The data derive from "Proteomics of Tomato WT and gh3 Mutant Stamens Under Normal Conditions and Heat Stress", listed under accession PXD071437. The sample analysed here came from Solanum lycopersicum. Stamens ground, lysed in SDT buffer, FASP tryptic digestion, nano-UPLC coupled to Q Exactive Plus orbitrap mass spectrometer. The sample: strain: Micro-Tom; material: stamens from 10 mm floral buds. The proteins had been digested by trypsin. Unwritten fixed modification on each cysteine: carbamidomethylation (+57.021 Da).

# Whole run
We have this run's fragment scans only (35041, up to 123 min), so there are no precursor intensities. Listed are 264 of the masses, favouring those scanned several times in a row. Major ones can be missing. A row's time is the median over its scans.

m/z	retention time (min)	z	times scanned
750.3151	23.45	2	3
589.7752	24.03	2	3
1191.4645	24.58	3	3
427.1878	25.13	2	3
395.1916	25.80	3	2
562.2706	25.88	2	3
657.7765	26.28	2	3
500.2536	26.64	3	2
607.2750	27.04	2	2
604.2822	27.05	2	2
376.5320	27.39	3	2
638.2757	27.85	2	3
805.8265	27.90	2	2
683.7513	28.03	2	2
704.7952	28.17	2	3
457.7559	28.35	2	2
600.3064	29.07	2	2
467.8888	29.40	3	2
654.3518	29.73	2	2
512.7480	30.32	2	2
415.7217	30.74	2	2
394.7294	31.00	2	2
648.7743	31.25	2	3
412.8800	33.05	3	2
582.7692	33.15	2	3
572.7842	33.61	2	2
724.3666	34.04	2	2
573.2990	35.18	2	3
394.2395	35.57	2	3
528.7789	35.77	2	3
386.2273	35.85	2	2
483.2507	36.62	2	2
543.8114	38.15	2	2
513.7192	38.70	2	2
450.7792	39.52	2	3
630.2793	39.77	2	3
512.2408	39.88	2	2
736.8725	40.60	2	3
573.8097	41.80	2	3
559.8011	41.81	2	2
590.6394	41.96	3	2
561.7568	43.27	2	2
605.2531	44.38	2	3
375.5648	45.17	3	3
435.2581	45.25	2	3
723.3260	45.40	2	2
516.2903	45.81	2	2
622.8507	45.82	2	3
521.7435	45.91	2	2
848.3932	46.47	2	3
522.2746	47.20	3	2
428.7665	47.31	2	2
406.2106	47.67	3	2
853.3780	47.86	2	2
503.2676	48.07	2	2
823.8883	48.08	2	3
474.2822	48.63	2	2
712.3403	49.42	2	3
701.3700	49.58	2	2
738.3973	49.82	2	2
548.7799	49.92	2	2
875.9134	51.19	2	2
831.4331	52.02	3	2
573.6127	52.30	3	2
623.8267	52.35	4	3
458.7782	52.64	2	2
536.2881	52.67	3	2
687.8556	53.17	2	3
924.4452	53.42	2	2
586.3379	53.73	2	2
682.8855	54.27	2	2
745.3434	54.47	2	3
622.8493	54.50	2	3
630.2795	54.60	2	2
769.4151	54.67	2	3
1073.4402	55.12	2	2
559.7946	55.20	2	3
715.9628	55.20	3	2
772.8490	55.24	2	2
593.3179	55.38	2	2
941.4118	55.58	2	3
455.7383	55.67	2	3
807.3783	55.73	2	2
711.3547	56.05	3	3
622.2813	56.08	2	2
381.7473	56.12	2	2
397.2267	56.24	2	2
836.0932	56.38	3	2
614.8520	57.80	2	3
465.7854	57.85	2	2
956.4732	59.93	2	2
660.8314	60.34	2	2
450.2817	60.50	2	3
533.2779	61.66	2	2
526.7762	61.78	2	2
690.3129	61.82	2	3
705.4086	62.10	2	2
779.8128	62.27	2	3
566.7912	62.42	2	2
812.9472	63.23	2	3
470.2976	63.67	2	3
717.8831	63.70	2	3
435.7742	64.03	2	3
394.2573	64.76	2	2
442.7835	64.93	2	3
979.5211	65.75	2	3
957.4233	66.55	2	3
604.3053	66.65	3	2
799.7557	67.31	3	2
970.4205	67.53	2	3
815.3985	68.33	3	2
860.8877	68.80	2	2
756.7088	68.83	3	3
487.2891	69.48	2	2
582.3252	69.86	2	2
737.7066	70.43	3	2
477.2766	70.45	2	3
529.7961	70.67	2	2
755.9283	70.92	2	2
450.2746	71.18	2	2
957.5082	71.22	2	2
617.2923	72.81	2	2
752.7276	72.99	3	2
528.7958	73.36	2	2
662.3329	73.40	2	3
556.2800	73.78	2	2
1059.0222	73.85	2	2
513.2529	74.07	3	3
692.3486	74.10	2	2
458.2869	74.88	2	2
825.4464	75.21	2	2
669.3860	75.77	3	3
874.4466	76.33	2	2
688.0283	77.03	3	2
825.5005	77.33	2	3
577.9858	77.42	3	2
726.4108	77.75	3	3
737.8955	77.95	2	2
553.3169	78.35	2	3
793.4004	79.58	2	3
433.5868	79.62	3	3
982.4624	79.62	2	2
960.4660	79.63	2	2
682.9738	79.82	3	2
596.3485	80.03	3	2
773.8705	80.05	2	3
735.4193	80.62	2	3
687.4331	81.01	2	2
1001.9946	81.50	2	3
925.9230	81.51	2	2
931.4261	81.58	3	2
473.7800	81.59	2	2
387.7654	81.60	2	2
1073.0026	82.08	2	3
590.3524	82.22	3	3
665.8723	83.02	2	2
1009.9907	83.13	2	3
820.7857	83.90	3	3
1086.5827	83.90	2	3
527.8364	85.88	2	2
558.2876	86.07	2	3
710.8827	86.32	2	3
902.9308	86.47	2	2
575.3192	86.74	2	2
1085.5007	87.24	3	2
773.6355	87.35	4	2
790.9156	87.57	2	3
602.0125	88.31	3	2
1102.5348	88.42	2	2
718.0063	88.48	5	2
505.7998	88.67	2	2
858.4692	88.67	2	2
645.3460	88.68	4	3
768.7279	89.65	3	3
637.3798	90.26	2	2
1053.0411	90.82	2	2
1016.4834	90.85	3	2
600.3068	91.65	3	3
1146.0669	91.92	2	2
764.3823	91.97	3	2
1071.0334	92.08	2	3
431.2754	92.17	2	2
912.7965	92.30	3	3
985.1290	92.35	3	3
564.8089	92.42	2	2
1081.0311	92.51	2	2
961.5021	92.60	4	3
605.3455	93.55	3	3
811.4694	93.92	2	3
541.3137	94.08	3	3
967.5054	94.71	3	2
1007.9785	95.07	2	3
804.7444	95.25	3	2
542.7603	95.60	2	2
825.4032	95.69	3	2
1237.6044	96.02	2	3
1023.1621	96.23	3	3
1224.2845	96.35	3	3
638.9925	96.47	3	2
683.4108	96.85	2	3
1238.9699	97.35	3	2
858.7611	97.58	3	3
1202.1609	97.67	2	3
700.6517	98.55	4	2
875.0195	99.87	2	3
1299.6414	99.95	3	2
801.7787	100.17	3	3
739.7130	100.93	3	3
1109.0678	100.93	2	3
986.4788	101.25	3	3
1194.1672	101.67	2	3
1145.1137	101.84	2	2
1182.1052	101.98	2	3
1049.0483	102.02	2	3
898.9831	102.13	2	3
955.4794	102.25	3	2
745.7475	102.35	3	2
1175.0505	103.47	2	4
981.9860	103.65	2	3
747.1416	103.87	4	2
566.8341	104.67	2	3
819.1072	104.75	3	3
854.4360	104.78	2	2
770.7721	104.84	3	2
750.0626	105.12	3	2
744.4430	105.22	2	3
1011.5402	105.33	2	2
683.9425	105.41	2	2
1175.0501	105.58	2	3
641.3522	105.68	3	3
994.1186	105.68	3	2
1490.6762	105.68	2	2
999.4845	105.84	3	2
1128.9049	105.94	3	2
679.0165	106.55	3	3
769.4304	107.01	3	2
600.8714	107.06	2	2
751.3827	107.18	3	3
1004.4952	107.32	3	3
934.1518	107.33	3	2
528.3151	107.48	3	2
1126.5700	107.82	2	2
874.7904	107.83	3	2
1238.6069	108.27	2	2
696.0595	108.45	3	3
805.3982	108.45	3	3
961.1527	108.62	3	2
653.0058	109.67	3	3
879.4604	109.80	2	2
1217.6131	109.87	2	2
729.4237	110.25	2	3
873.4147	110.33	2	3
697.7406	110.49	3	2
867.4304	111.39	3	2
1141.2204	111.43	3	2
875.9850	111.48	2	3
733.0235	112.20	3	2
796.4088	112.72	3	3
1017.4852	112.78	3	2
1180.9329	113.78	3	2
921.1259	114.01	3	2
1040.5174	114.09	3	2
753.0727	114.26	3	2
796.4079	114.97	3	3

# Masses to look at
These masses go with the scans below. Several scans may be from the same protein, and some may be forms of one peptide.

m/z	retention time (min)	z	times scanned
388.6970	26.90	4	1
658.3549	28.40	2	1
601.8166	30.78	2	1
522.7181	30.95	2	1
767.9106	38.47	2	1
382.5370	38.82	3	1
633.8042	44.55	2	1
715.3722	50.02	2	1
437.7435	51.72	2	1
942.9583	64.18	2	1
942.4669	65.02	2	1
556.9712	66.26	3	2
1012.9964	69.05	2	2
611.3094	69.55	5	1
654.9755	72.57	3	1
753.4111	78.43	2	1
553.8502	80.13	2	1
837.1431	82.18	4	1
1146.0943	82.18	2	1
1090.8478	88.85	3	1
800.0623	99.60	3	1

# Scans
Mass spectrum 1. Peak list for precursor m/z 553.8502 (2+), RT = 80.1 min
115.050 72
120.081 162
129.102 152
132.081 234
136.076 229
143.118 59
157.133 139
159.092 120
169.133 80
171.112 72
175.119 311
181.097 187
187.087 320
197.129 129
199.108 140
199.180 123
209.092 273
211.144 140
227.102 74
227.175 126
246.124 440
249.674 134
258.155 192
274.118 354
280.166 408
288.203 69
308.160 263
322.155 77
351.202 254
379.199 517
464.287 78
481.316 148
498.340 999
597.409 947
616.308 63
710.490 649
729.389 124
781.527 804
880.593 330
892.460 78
Peptide: EPVAIVPILR (secure, 99%)
From: uracil phosphoribosyltransferase (LOC101256028, A0A3Q7IUF1)
Fragment annotation: y1+ 175.119, y2+ 288.203, y4+ 498.340, y5+ 597.409, y6+ 710.490, y7+ 781.527, y8+ 880.593, b2+ 227.102, y4-NH3+ 481.316, b2-H2O+ 209.092, b3-H2O+ 308.160, b4-H2O+ 379.199, a2+ 199.108, int. VA-CO 143.118, int. PV-CO 169.133, int. VA 171.112, int. PV 197.129, int. IL-CO 199.180, int. PI 211.144, int. IL 227.175

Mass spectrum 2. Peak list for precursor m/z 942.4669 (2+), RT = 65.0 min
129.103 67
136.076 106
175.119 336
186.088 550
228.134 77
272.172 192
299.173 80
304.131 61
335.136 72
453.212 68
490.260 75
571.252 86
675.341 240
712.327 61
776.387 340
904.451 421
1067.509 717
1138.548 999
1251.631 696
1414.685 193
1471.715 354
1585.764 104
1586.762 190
Peptide: ANLNGYLAYQTGQSLDR (secure, 99%)
From: ATP-dependent Clp protease proteolytic subunit (clpP2, Q93YH0)
Fragment annotation: y1+ 175.119, y4+ 490.260, y6+ 675.341, y7+ 776.387, y8+ 904.451, y9+ 1067.509, y10+ 1138.548, y11+ 1251.631, y12+ 1414.685, y13+ 1471.715, y14+ 1585.764, b2+ 186.088, b3+ 299.173, b5-NH3+ 453.212, int. NL 228.134, int. NGY 335.136, immonium Y 136.076, y14+ iso1 1586.762

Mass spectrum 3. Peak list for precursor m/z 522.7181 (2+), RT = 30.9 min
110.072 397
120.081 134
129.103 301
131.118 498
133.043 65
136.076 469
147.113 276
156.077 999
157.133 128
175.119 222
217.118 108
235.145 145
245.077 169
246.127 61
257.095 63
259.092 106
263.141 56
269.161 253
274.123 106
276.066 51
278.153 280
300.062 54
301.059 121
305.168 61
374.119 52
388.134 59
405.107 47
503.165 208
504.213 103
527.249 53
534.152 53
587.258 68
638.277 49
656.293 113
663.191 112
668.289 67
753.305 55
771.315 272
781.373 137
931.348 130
Peptide: LCDEEEIH (secure, 99%)
From: Glycine cleavage system H protein (ADH11A4a, A0A3Q7HKE8)
Fragment annotation: y1+ 156.077, y2+ 269.161, y4+ 527.249, y5+ 656.293, y6+ 771.315, y7+ 931.348, b2+ 274.123, y5-H2O+ 638.277, y6-H2O+ 753.305, a2+ 246.127, int. DEE 374.119, int. EEE 388.134, int. CDE 405.107, int. DEEE 503.165, int. CDEE 534.152, immonium H 110.072, immonium C(cam) 133.043

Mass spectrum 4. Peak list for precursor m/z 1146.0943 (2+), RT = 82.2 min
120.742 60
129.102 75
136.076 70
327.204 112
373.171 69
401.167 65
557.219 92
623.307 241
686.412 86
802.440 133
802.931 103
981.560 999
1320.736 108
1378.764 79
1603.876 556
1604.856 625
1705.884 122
Peptide: DLGDSSLPEGPIEPPTPLTEVK (uncertain, 60%)
From: Glycylpeptide N-tetradecanoyltransferase (LOC101247132, A0A3Q7GVR1), if the peptide is right
Fragment annotation: y6+ 686.412, y9+ 981.560, y12+ 1320.736, y15+ 1603.876, y15++ 802.440, b4+ 401.167, y1-H2O+ 129.102, b6-H2O+ 557.219, a4+ 373.171, int. PEGPIE 623.307

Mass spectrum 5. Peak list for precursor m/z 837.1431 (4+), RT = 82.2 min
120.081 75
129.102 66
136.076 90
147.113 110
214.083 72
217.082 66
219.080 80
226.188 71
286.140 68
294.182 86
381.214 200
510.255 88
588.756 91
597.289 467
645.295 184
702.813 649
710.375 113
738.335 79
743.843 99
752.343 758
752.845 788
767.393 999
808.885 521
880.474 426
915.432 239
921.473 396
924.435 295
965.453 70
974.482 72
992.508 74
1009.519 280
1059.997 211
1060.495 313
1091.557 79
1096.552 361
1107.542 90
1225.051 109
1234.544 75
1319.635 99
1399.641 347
Peptide: AEHHKDESNAGIDVISGSVGDMSELGISESFK (secure, 99%)
From: alpha-L-fucosidase (A0A3Q7J033)
Fragment annotation: y1+ 147.113, y2+ 294.182, y3+ 381.214, y4+ 510.255, y5+ 597.289, y6+ 710.375, y7+ 767.393, y8+ 880.474, y9+ 1009.519, y10+ 1096.552, y13+ 1399.641, b11++ 588.756, b12++ 645.295, b13++ 702.813, b14++ 752.343, b15++ 808.885, b18++ 924.435, b21++ 1059.997, y1-H2O+ 129.102, b18-H2O++ 915.432, b19-NH3++ 965.453, int. ES 217.082, int. MS 219.080, int. GID 286.140, immonium F 120.081, b14++ iso1 752.845, b21++ iso1 1060.495

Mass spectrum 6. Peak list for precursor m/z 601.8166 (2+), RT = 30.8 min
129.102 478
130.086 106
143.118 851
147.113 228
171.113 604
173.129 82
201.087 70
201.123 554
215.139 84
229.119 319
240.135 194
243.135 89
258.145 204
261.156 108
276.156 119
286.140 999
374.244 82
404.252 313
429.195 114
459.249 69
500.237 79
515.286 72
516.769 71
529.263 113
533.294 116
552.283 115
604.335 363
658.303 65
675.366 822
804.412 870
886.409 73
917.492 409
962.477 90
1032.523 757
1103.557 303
Peptide: VADLEAAEKEK (secure, 99%)
From: alpha-L-fucosidase (A0A3Q7J033)
Fragment annotation: y1+ 147.113, y2+ 276.156, y3+ 404.252, y4+ 533.294, y5+ 604.335, y6+ 675.366, y7+ 804.412, y8+ 917.492, y8++ 459.249, y9+ 1032.523, y9++ 516.769, y10+ 1103.557, y10++ 552.283, b2+ 171.113, b3+ 286.140, y1-H2O+ 129.102, y1-NH3+ 130.086, y4-H2O+ 515.286, a2+ 143.118, a3+ 258.145, int. EA 201.087, int. DL-CO 201.123, int. LE-CO 215.139, int. DL 229.119, int. LE 243.135, int. ADLE 429.195

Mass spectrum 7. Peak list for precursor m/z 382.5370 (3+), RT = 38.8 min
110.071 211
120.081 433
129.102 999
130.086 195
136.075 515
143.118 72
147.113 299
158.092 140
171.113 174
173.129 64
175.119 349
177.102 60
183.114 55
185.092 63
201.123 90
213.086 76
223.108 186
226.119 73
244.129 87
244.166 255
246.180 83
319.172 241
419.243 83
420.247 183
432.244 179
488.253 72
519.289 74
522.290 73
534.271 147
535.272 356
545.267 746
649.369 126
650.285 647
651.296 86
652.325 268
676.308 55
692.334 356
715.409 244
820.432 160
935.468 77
Peptide: LPDKFPEGSR (secure, 99%)
From: uracil phosphoribosyltransferase (LOC101256028, A0A3Q7IUF1)
Fragment annotation: y1+ 175.119, y3+ 319.172, y5+ 545.267, y6+ 692.334, y7+ 820.432, y1-NH3+ 158.092, int. PDKF 488.253, immonium F 120.081

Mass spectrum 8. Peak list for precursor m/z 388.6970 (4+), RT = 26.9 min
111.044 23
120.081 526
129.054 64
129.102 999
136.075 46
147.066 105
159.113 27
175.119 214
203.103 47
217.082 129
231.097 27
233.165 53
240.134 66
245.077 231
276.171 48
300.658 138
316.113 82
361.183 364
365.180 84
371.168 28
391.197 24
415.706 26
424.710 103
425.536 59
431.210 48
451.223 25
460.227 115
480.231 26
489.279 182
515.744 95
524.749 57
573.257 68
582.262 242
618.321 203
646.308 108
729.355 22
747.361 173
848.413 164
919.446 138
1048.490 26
Peptide: LFKDEATEEKGER (secure, 99%)
From: alpha-L-fucosidase (A0A3Q7J033)
Fragment annotation: y1+ 175.119, y3+ 361.183, y4+ 489.279, y5+ 618.321, y6+ 747.361, y7+ 848.413, y7++ 424.710, y8+ 919.446, y8++ 460.227, y9+ 1048.490, y9++ 524.749, y10++ 582.262, y11++ 646.308, y11+++ 431.210, y12+++ 480.231, y5-H2O++ 300.658, y6-H2O+ 729.355, y6-H2O++ 365.180, y7-H2O++ 415.706, y8-H2O++ 451.223, y9-H2O++ 515.744, y10-H2O++ 573.257, a2+ 233.165, int. TE-CO 203.103, int. DE-CO 217.082, int. TE 231.097, int. DE 245.077, int. FK 276.171, int. DEA 316.113, int. FKD 391.197, immonium F 120.081

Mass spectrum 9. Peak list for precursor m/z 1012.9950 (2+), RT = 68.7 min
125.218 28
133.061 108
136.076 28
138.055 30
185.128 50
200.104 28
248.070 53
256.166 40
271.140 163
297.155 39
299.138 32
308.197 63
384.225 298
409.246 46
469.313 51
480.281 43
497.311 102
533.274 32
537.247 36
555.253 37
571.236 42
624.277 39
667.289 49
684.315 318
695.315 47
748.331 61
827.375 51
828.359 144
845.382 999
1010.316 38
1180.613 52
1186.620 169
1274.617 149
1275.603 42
Peptide: IAAQIPAQCNLPPLSCSAN (probable, 90%)
From: Protein 108 (Q43495)
Fragment annotation: y1+ 133.061, y7+ 748.331, y8+ 845.382, b2+ 185.128, b3+ 256.166, b4+ 384.225, b5+ 497.311, b11+ 1180.613, y8-H2O+ 827.375, y8-NH3+ 828.359, b5-NH3+ 480.281, a5+ 469.313, int. AQ 200.104, int. SC 248.070, int. AAQ 271.140, int. PAQ 297.155, int. LPP 308.197, int. PAQCNL 684.315

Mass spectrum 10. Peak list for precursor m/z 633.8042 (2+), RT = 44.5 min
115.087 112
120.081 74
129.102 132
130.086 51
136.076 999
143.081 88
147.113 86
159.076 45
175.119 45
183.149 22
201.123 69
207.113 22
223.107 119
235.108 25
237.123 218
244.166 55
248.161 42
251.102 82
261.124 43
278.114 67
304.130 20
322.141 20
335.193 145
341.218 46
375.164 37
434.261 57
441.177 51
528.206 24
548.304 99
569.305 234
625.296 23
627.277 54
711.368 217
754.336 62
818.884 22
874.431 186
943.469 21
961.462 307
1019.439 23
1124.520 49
Peptide: AAYSYYNVSTK (secure, 99%)
From: Glycylpeptide N-tetradecanoyltransferase (LOC101247132, A0A3Q7GVR1)
Fragment annotation: y1+ 147.113, y2+ 248.161, y3+ 335.193, y4+ 434.261, y5+ 548.304, y6+ 711.368, y7+ 874.431, y8+ 961.462, y9+ 1124.520, b2+ 143.081, b9+ 1019.439, y1-H2O+ 129.102, y1-NH3+ 130.086, b4-H2O+ 375.164, a2+ 115.087, precursor-NH3++ 625.296, int. AY-CO 207.113, int. YS-CO 223.107, int. AY 235.108, int. YS 251.102, int. YN 278.114, int. AYS-H2O 304.130, int. AYS 322.141, int. YYN 441.177, int. SYYN 528.206, immonium Y 136.076

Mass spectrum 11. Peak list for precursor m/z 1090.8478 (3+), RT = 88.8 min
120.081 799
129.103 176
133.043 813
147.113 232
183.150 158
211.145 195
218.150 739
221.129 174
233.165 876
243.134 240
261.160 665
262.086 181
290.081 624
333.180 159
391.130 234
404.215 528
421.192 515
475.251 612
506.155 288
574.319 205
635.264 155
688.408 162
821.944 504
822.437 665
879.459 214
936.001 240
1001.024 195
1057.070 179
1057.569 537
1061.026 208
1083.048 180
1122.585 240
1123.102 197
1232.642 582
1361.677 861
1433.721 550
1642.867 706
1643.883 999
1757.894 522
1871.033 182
Peptide: no confident match

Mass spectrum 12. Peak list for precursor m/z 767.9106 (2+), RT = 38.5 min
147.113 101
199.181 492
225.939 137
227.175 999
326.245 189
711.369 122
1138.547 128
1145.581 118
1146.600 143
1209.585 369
Peptide: ILVANTAM[+15.9949]DTDKVK (probable, 90%)
From: alpha-L-fucosidase (A0A3Q7J033)
Fragment annotation: y1+ 147.113, y10+ 1138.547, y11+ 1209.585, y13++ 711.369, b2+ 227.175, b3+ 326.245, y11-CH4SO+ 1145.581, a2+ 199.181

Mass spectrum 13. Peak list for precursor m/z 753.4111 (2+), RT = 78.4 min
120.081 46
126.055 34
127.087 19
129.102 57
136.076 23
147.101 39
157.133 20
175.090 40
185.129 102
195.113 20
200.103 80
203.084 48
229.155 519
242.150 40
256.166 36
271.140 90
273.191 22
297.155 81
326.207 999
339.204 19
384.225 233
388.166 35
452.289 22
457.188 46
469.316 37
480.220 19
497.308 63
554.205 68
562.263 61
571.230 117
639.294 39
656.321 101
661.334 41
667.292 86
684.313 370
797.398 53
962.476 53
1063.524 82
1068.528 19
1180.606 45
Relative to scan 9, the neutral mass is about 519.17 Da lighter. Recurring here: that scan's b2+, b3+, b4+, b5+ and b11+. Moved by the same mass: that scan's y8+ to 326.207 (y3+ here).
Peptide: IAAQIPAQCNLPPL (probable, 85%)
From: Protein 108 (Q43495)
Fragment annotation: y2+ 229.155, y3+ 326.207, b2+ 185.129, b3+ 256.166, b4+ 384.225, b5+ 497.308, b11+ 1180.606, a2+ 157.133, a5+ 469.316, int. PP 195.113, int. AQ 200.103, int. QI 242.150, int. AAQ 271.140, int. PAQ 297.155, int. QIP 339.204, int. CNL 388.166, int. PAQC 457.188, int. PAQCN 571.230, int. PAQCNL 684.313

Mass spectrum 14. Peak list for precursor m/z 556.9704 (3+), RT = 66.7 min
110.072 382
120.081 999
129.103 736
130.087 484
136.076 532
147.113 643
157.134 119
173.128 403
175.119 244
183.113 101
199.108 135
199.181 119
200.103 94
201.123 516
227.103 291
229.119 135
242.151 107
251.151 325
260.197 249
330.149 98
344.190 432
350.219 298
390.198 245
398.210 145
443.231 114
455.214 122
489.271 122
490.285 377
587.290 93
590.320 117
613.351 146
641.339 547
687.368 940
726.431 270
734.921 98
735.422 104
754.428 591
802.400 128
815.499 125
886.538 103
Peptide: LHVYAGILDPTVNEK (secure, 99%)
From: uracil phosphoribosyltransferase (LOC101256028, A0A3Q7IUF1)
Fragment annotation: y1+ 147.113, y3+ 390.198, y4+ 489.271, y5+ 590.320, y6+ 687.368, y6++ 344.190, y7+ 802.400, b2+ 251.151, b3+ 350.219, b6+ 641.339, b7+ 754.428, y1-H2O+ 129.103, y1-NH3+ 130.087, a6+ 613.351, a7+ 726.431, int. TV-CO 173.128, int. TV-H2O 183.113, int. PT 199.108, int. TV 201.123, int. LD 229.119, int. AGI 242.151, immonium H 110.072, immonium Y 136.076

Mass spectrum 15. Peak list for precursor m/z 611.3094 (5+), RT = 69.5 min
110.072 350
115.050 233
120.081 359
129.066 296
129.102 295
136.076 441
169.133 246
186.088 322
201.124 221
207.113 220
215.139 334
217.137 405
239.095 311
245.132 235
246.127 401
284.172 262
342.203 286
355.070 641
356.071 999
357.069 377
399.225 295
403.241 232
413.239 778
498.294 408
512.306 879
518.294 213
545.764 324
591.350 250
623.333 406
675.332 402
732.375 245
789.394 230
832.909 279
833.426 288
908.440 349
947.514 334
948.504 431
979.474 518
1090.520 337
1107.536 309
Peptide: IMIHQPLGGAQGGQSDIEIQANEMLHHK (probable, 90%)
From: ATP-dependent Clp protease proteolytic subunit (clpP2, Q93YH0)
Fragment annotation: y2+ 284.172, y7+ 908.440, y8+ 979.474, y9+ 1107.536, y11++ 675.332, y13++ 789.394, y14++ 832.909, b2+ 245.132, b5+ 623.333, b9+ 947.514, y1-H2O+ 129.102, y9-NH3++ 545.764, a2+ 217.137, int. GGA 186.088, immonium H 110.072

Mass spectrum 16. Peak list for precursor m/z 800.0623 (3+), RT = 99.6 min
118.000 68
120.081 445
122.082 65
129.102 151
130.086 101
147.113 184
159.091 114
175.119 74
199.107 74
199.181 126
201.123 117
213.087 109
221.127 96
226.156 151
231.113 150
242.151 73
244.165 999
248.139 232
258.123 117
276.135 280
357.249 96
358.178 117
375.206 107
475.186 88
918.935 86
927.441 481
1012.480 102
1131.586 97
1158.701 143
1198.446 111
Peptide: QFVVAPDFDENDVEHWLLPK (probable, 90%)
From: a variant or close relative of Glycylpeptide N-tetradecanoyltransferase (LOC101247132, A0A3Q7GVR1)
Fragment annotation: y1+ 147.113, y2+ 244.165, y3+ 357.249, y15++ 927.441, y17++ 1012.480, b2+ 276.135, b3+ 375.206, y1-H2O+ 129.102, y1-NH3+ 130.086, y2-H2O+ 226.156, y15-NH3++ 918.935, b2-H2O+ 258.123, b3-NH3+ 358.178, a2+ 248.139, int. PD 213.087, int. PDFD 475.186, immonium F 120.081, immonium W 159.091

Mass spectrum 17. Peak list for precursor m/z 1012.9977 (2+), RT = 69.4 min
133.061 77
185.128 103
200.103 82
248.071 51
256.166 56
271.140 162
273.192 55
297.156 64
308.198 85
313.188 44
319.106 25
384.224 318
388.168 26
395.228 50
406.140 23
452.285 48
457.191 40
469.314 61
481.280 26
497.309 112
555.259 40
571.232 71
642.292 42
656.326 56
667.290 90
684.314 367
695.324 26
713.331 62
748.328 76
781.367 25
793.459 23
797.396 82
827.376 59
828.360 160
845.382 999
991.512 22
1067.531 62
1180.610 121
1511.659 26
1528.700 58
Same precursor as scan 9. Shared peaks include that scan's b2+, b3+, b4+, b5+, b11+, y1+, y7+ and y8+.
Peptide: IAAQIPAQCNLPPLSCSAN (secure, 99%)
From: Protein 108 (Q43495)
Fragment annotation: y1+ 133.061, y7+ 748.328, y8+ 845.382, y14+ 1528.700, b2+ 185.128, b3+ 256.166, b4+ 384.224, b5+ 497.309, b8+ 793.459, b10+ 1067.531, b11+ 1180.610, y8-H2O+ 827.376, y8-NH3+ 828.360, y14-NH3+ 1511.659, a5+ 469.314, int. AQ 200.103, int. SC 248.071, int. AAQ 271.140, int. PAQ 297.156, int. LPP 308.198, int. AQI 313.188, int. CSA 319.106, int. CNL 388.168, int. PPLS 395.228, int. SCSA 406.140, int. PPLSC 555.259, int. PAQCN 571.232, int. PPLSCS 642.292, int. PAQCNL 684.314

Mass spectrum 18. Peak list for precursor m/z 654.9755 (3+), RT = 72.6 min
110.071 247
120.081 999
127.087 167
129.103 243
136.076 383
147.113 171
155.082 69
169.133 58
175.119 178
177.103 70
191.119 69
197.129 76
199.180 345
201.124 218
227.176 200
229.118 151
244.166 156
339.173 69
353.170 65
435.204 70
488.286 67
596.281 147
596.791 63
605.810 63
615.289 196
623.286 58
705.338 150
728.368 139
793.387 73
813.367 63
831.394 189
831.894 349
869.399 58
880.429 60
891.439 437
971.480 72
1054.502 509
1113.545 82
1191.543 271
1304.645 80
Peptide: FGPGDGQLHYYLYNYR (secure, 99%)
From: Glycylpeptide N-tetradecanoyltransferase (LOC101247132, A0A3Q7GVR1)
Fragment annotation: y1+ 175.119, y4+ 615.289, y5+ 728.368, y6+ 891.439, y7+ 1054.502, y8+ 1191.543, y8++ 596.281, y9+ 1304.645, y13++ 831.394, b14++ 813.367, y3-NH3+ 435.204, a2+ 177.103, int. GP-CO 127.087, int. GP 155.082, immonium H 110.071, immonium F 120.081, immonium Y 136.076, y13++ iso1 831.894

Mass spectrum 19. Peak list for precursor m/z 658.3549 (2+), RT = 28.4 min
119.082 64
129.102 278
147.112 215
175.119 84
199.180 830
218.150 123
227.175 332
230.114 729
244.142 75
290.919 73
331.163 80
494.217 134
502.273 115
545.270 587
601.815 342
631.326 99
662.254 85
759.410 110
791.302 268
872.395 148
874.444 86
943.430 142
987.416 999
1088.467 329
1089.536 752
Peptide: ILSQDKEHFAK (secure, 99%)
From: alpha-L-fucosidase (A0A3Q7J033)
Fragment annotation: y1+ 147.112, y2+ 218.150, y4+ 502.273, y5+ 631.326, y6+ 759.410, y7+ 874.444, y9+ 1089.536, y9++ 545.270, y10++ 601.815, b2+ 227.175, y1-H2O+ 129.102, a2+ 199.180

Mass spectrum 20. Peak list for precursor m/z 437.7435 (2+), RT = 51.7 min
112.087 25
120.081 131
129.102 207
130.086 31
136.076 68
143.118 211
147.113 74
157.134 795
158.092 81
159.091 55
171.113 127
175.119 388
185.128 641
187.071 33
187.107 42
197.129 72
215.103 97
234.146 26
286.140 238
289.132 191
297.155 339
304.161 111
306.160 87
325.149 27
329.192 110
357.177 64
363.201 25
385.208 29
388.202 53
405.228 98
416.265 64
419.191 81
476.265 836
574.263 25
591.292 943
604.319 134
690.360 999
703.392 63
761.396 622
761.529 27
Peptide: LAVDAVMR (secure, 99%)
From: alpha-L-fucosidase (A0A3Q7J033)
Fragment annotation: y1+ 175.119, y2+ 306.160, y3+ 405.228, y4+ 476.265, y5+ 591.292, y6+ 690.360, y7+ 761.396, b2+ 185.128, y1-NH3+ 158.092, y2-NH3+ 289.132, y3-NH3+ 388.202, y5-NH3+ 574.263, a2+ 157.134, int. AV-CO 143.118, int. AV 171.113, int. DA 187.071, int. VD-CO 187.107, int. VD 215.103, int. AVD 286.140, int. AVDA 357.177, int. VDAV 385.208, immonium R-NH3 112.087

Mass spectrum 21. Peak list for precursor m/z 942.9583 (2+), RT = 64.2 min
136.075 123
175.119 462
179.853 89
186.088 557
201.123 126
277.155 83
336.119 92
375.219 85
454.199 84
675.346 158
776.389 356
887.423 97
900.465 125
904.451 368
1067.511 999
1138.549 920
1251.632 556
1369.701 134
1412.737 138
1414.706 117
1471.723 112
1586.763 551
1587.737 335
Against scan 2, the neutral mass is about 0.98 Da heavier. The peaks in common include scan 2's y6+, y7+, y8+, y9+, y10+, y11+, y12+ and y13+. Moved by the same mass: that scan's y14+ to 1586.763.
Peptide: ANLN[+0.9840]GYLAYQTGQSLDR (probable, 90%)
From: ATP-dependent Clp protease proteolytic subunit (clpP2, Q93YH0)
Fragment annotation: y1+ 175.119, y6+ 675.346, y7+ 776.389, y8+ 904.451, y9+ 1067.511, y10+ 1138.549, y11+ 1251.632, y12+ 1414.706, y13+ 1471.723, y14+ 1586.763, b2+ 186.088, y8-NH3+ 887.423, b5-NH3+ 454.199, int. SL 201.123, int. YL 277.155, int. N[+0.9840]GY 336.119, immonium Y 136.075

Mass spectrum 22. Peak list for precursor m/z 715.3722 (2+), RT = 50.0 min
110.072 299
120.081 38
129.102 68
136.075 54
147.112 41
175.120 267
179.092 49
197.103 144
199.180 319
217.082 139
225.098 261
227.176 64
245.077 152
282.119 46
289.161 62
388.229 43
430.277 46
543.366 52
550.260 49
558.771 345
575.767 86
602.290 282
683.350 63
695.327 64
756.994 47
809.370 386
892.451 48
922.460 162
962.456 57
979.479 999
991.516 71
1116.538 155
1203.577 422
Peptide: IISHGINCFVNR (secure, 99%)
From: alpha-L-fucosidase (A0A3Q7J033)
Fragment annotation: y1+ 175.120, y2+ 289.161, y3+ 388.229, y5+ 695.327, y6+ 809.370, y7+ 922.460, y8+ 979.479, y9+ 1116.538, y9++ 558.771, y10+ 1203.577, y10++ 602.290, b2+ 227.176, y8-NH3+ 962.456, y9-NH3++ 550.260, a2+ 199.180, int. SH-CO 197.103, int. SH 225.098, int. SHG 282.119, immonium H 110.072, immonium F 120.081

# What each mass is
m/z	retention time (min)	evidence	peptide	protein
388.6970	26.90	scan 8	LFKDEATEEKGER	alpha-L-fucosidase (A0A3Q7J033)
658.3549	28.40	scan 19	ILSQDKEHFAK	alpha-L-fucosidase (A0A3Q7J033)
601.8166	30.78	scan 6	VADLEAAEKEK	alpha-L-fucosidase (A0A3Q7J033)
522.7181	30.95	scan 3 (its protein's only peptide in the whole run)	LCDEEEIH	ADH11A4a (rests on one peptide)
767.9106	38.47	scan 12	ILVANTAM[+15.9949]DTDKVK	alpha-L-fucosidase (A0A3Q7J033)
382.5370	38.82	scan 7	LPDKFPEGSR	uracil phosphoribosyltransferase (A0A3Q7IUF1)
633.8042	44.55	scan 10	AAYSYYNVSTK	Glycylpeptide N-tetradecanoyltransferase (A0A3Q7GVR1)
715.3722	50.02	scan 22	IISHGINCFVNR	alpha-L-fucosidase (A0A3Q7J033)
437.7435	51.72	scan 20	LAVDAVMR	alpha-L-fucosidase (A0A3Q7J033)
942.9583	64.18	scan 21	ANLN[+0.9840]GYLAYQTGQSLDR	clpP2
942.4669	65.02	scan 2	ANLNGYLAYQTGQSLDR	clpP2
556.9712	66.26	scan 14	LHVYAGILDPTVNEK	uracil phosphoribosyltransferase (A0A3Q7IUF1)
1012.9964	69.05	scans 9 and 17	IAAQIPAQCNLPPLSCSAN	Protein 108 (Q43495)
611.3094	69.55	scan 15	IMIHQPLGGAQGGQSDIEIQANEMLHHK	clpP2
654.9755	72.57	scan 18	FGPGDGQLHYYLYNYR	Glycylpeptide N-tetradecanoyltransferase (A0A3Q7GVR1)
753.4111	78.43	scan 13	IAAQIPAQCNLPPL	Protein 108 (Q43495)
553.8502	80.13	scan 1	EPVAIVPILR	uracil phosphoribosyltransferase (A0A3Q7IUF1)
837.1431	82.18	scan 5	AEHHKDESNAGIDVISGSVGDMSELGISESFK	alpha-L-fucosidase (A0A3Q7J033)
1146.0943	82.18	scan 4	DLGDSSLPEGPIEPPTPLTEVK (uncertain)	Glycylpeptide N-tetradecanoyltransferase (A0A3Q7GVR1), if the peptide is right
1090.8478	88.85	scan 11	not assigned	-
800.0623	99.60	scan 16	QFVVAPDFDENDVEHWLLPK	a variant or close relative of Glycylpeptide N-tetradecanoyltransferase (A0A3Q7GVR1)

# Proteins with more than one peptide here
- Scans 1, 7 and 14: 3 peptides of uracil phosphoribosyltransferase (LOC101256028, A0A3Q7IUF1). These scans cover residues 145-154, 193-202 and 255-269 of its 286 residues.
- Scans 2, 15 and 21: 2 peptides of ATP-dependent Clp protease proteolytic subunit (clpP2, Q93YH0). These scans cover residues 212-256 of its 299 residues.
- Scans 5, 6, 8, 12, 19, 20 and 22: 7 peptides of alpha-L-fucosidase (A0A3Q7J033). These scans cover residues 488-500, 668-686, 734-747, 761-771, 779-790 and 964-995 of its 1028 residues.
- Scans 9, 13 and 17: 2 peptides of Protein 108 (Q43495). These scans cover residues 84-102 of its 102 residues.
- Scans 10, 16 and 18: 3 peptides of Glycylpeptide N-tetradecanoyltransferase (LOC101247132, A0A3Q7GVR1) or of its close relatives. Scan 4 may belong here too.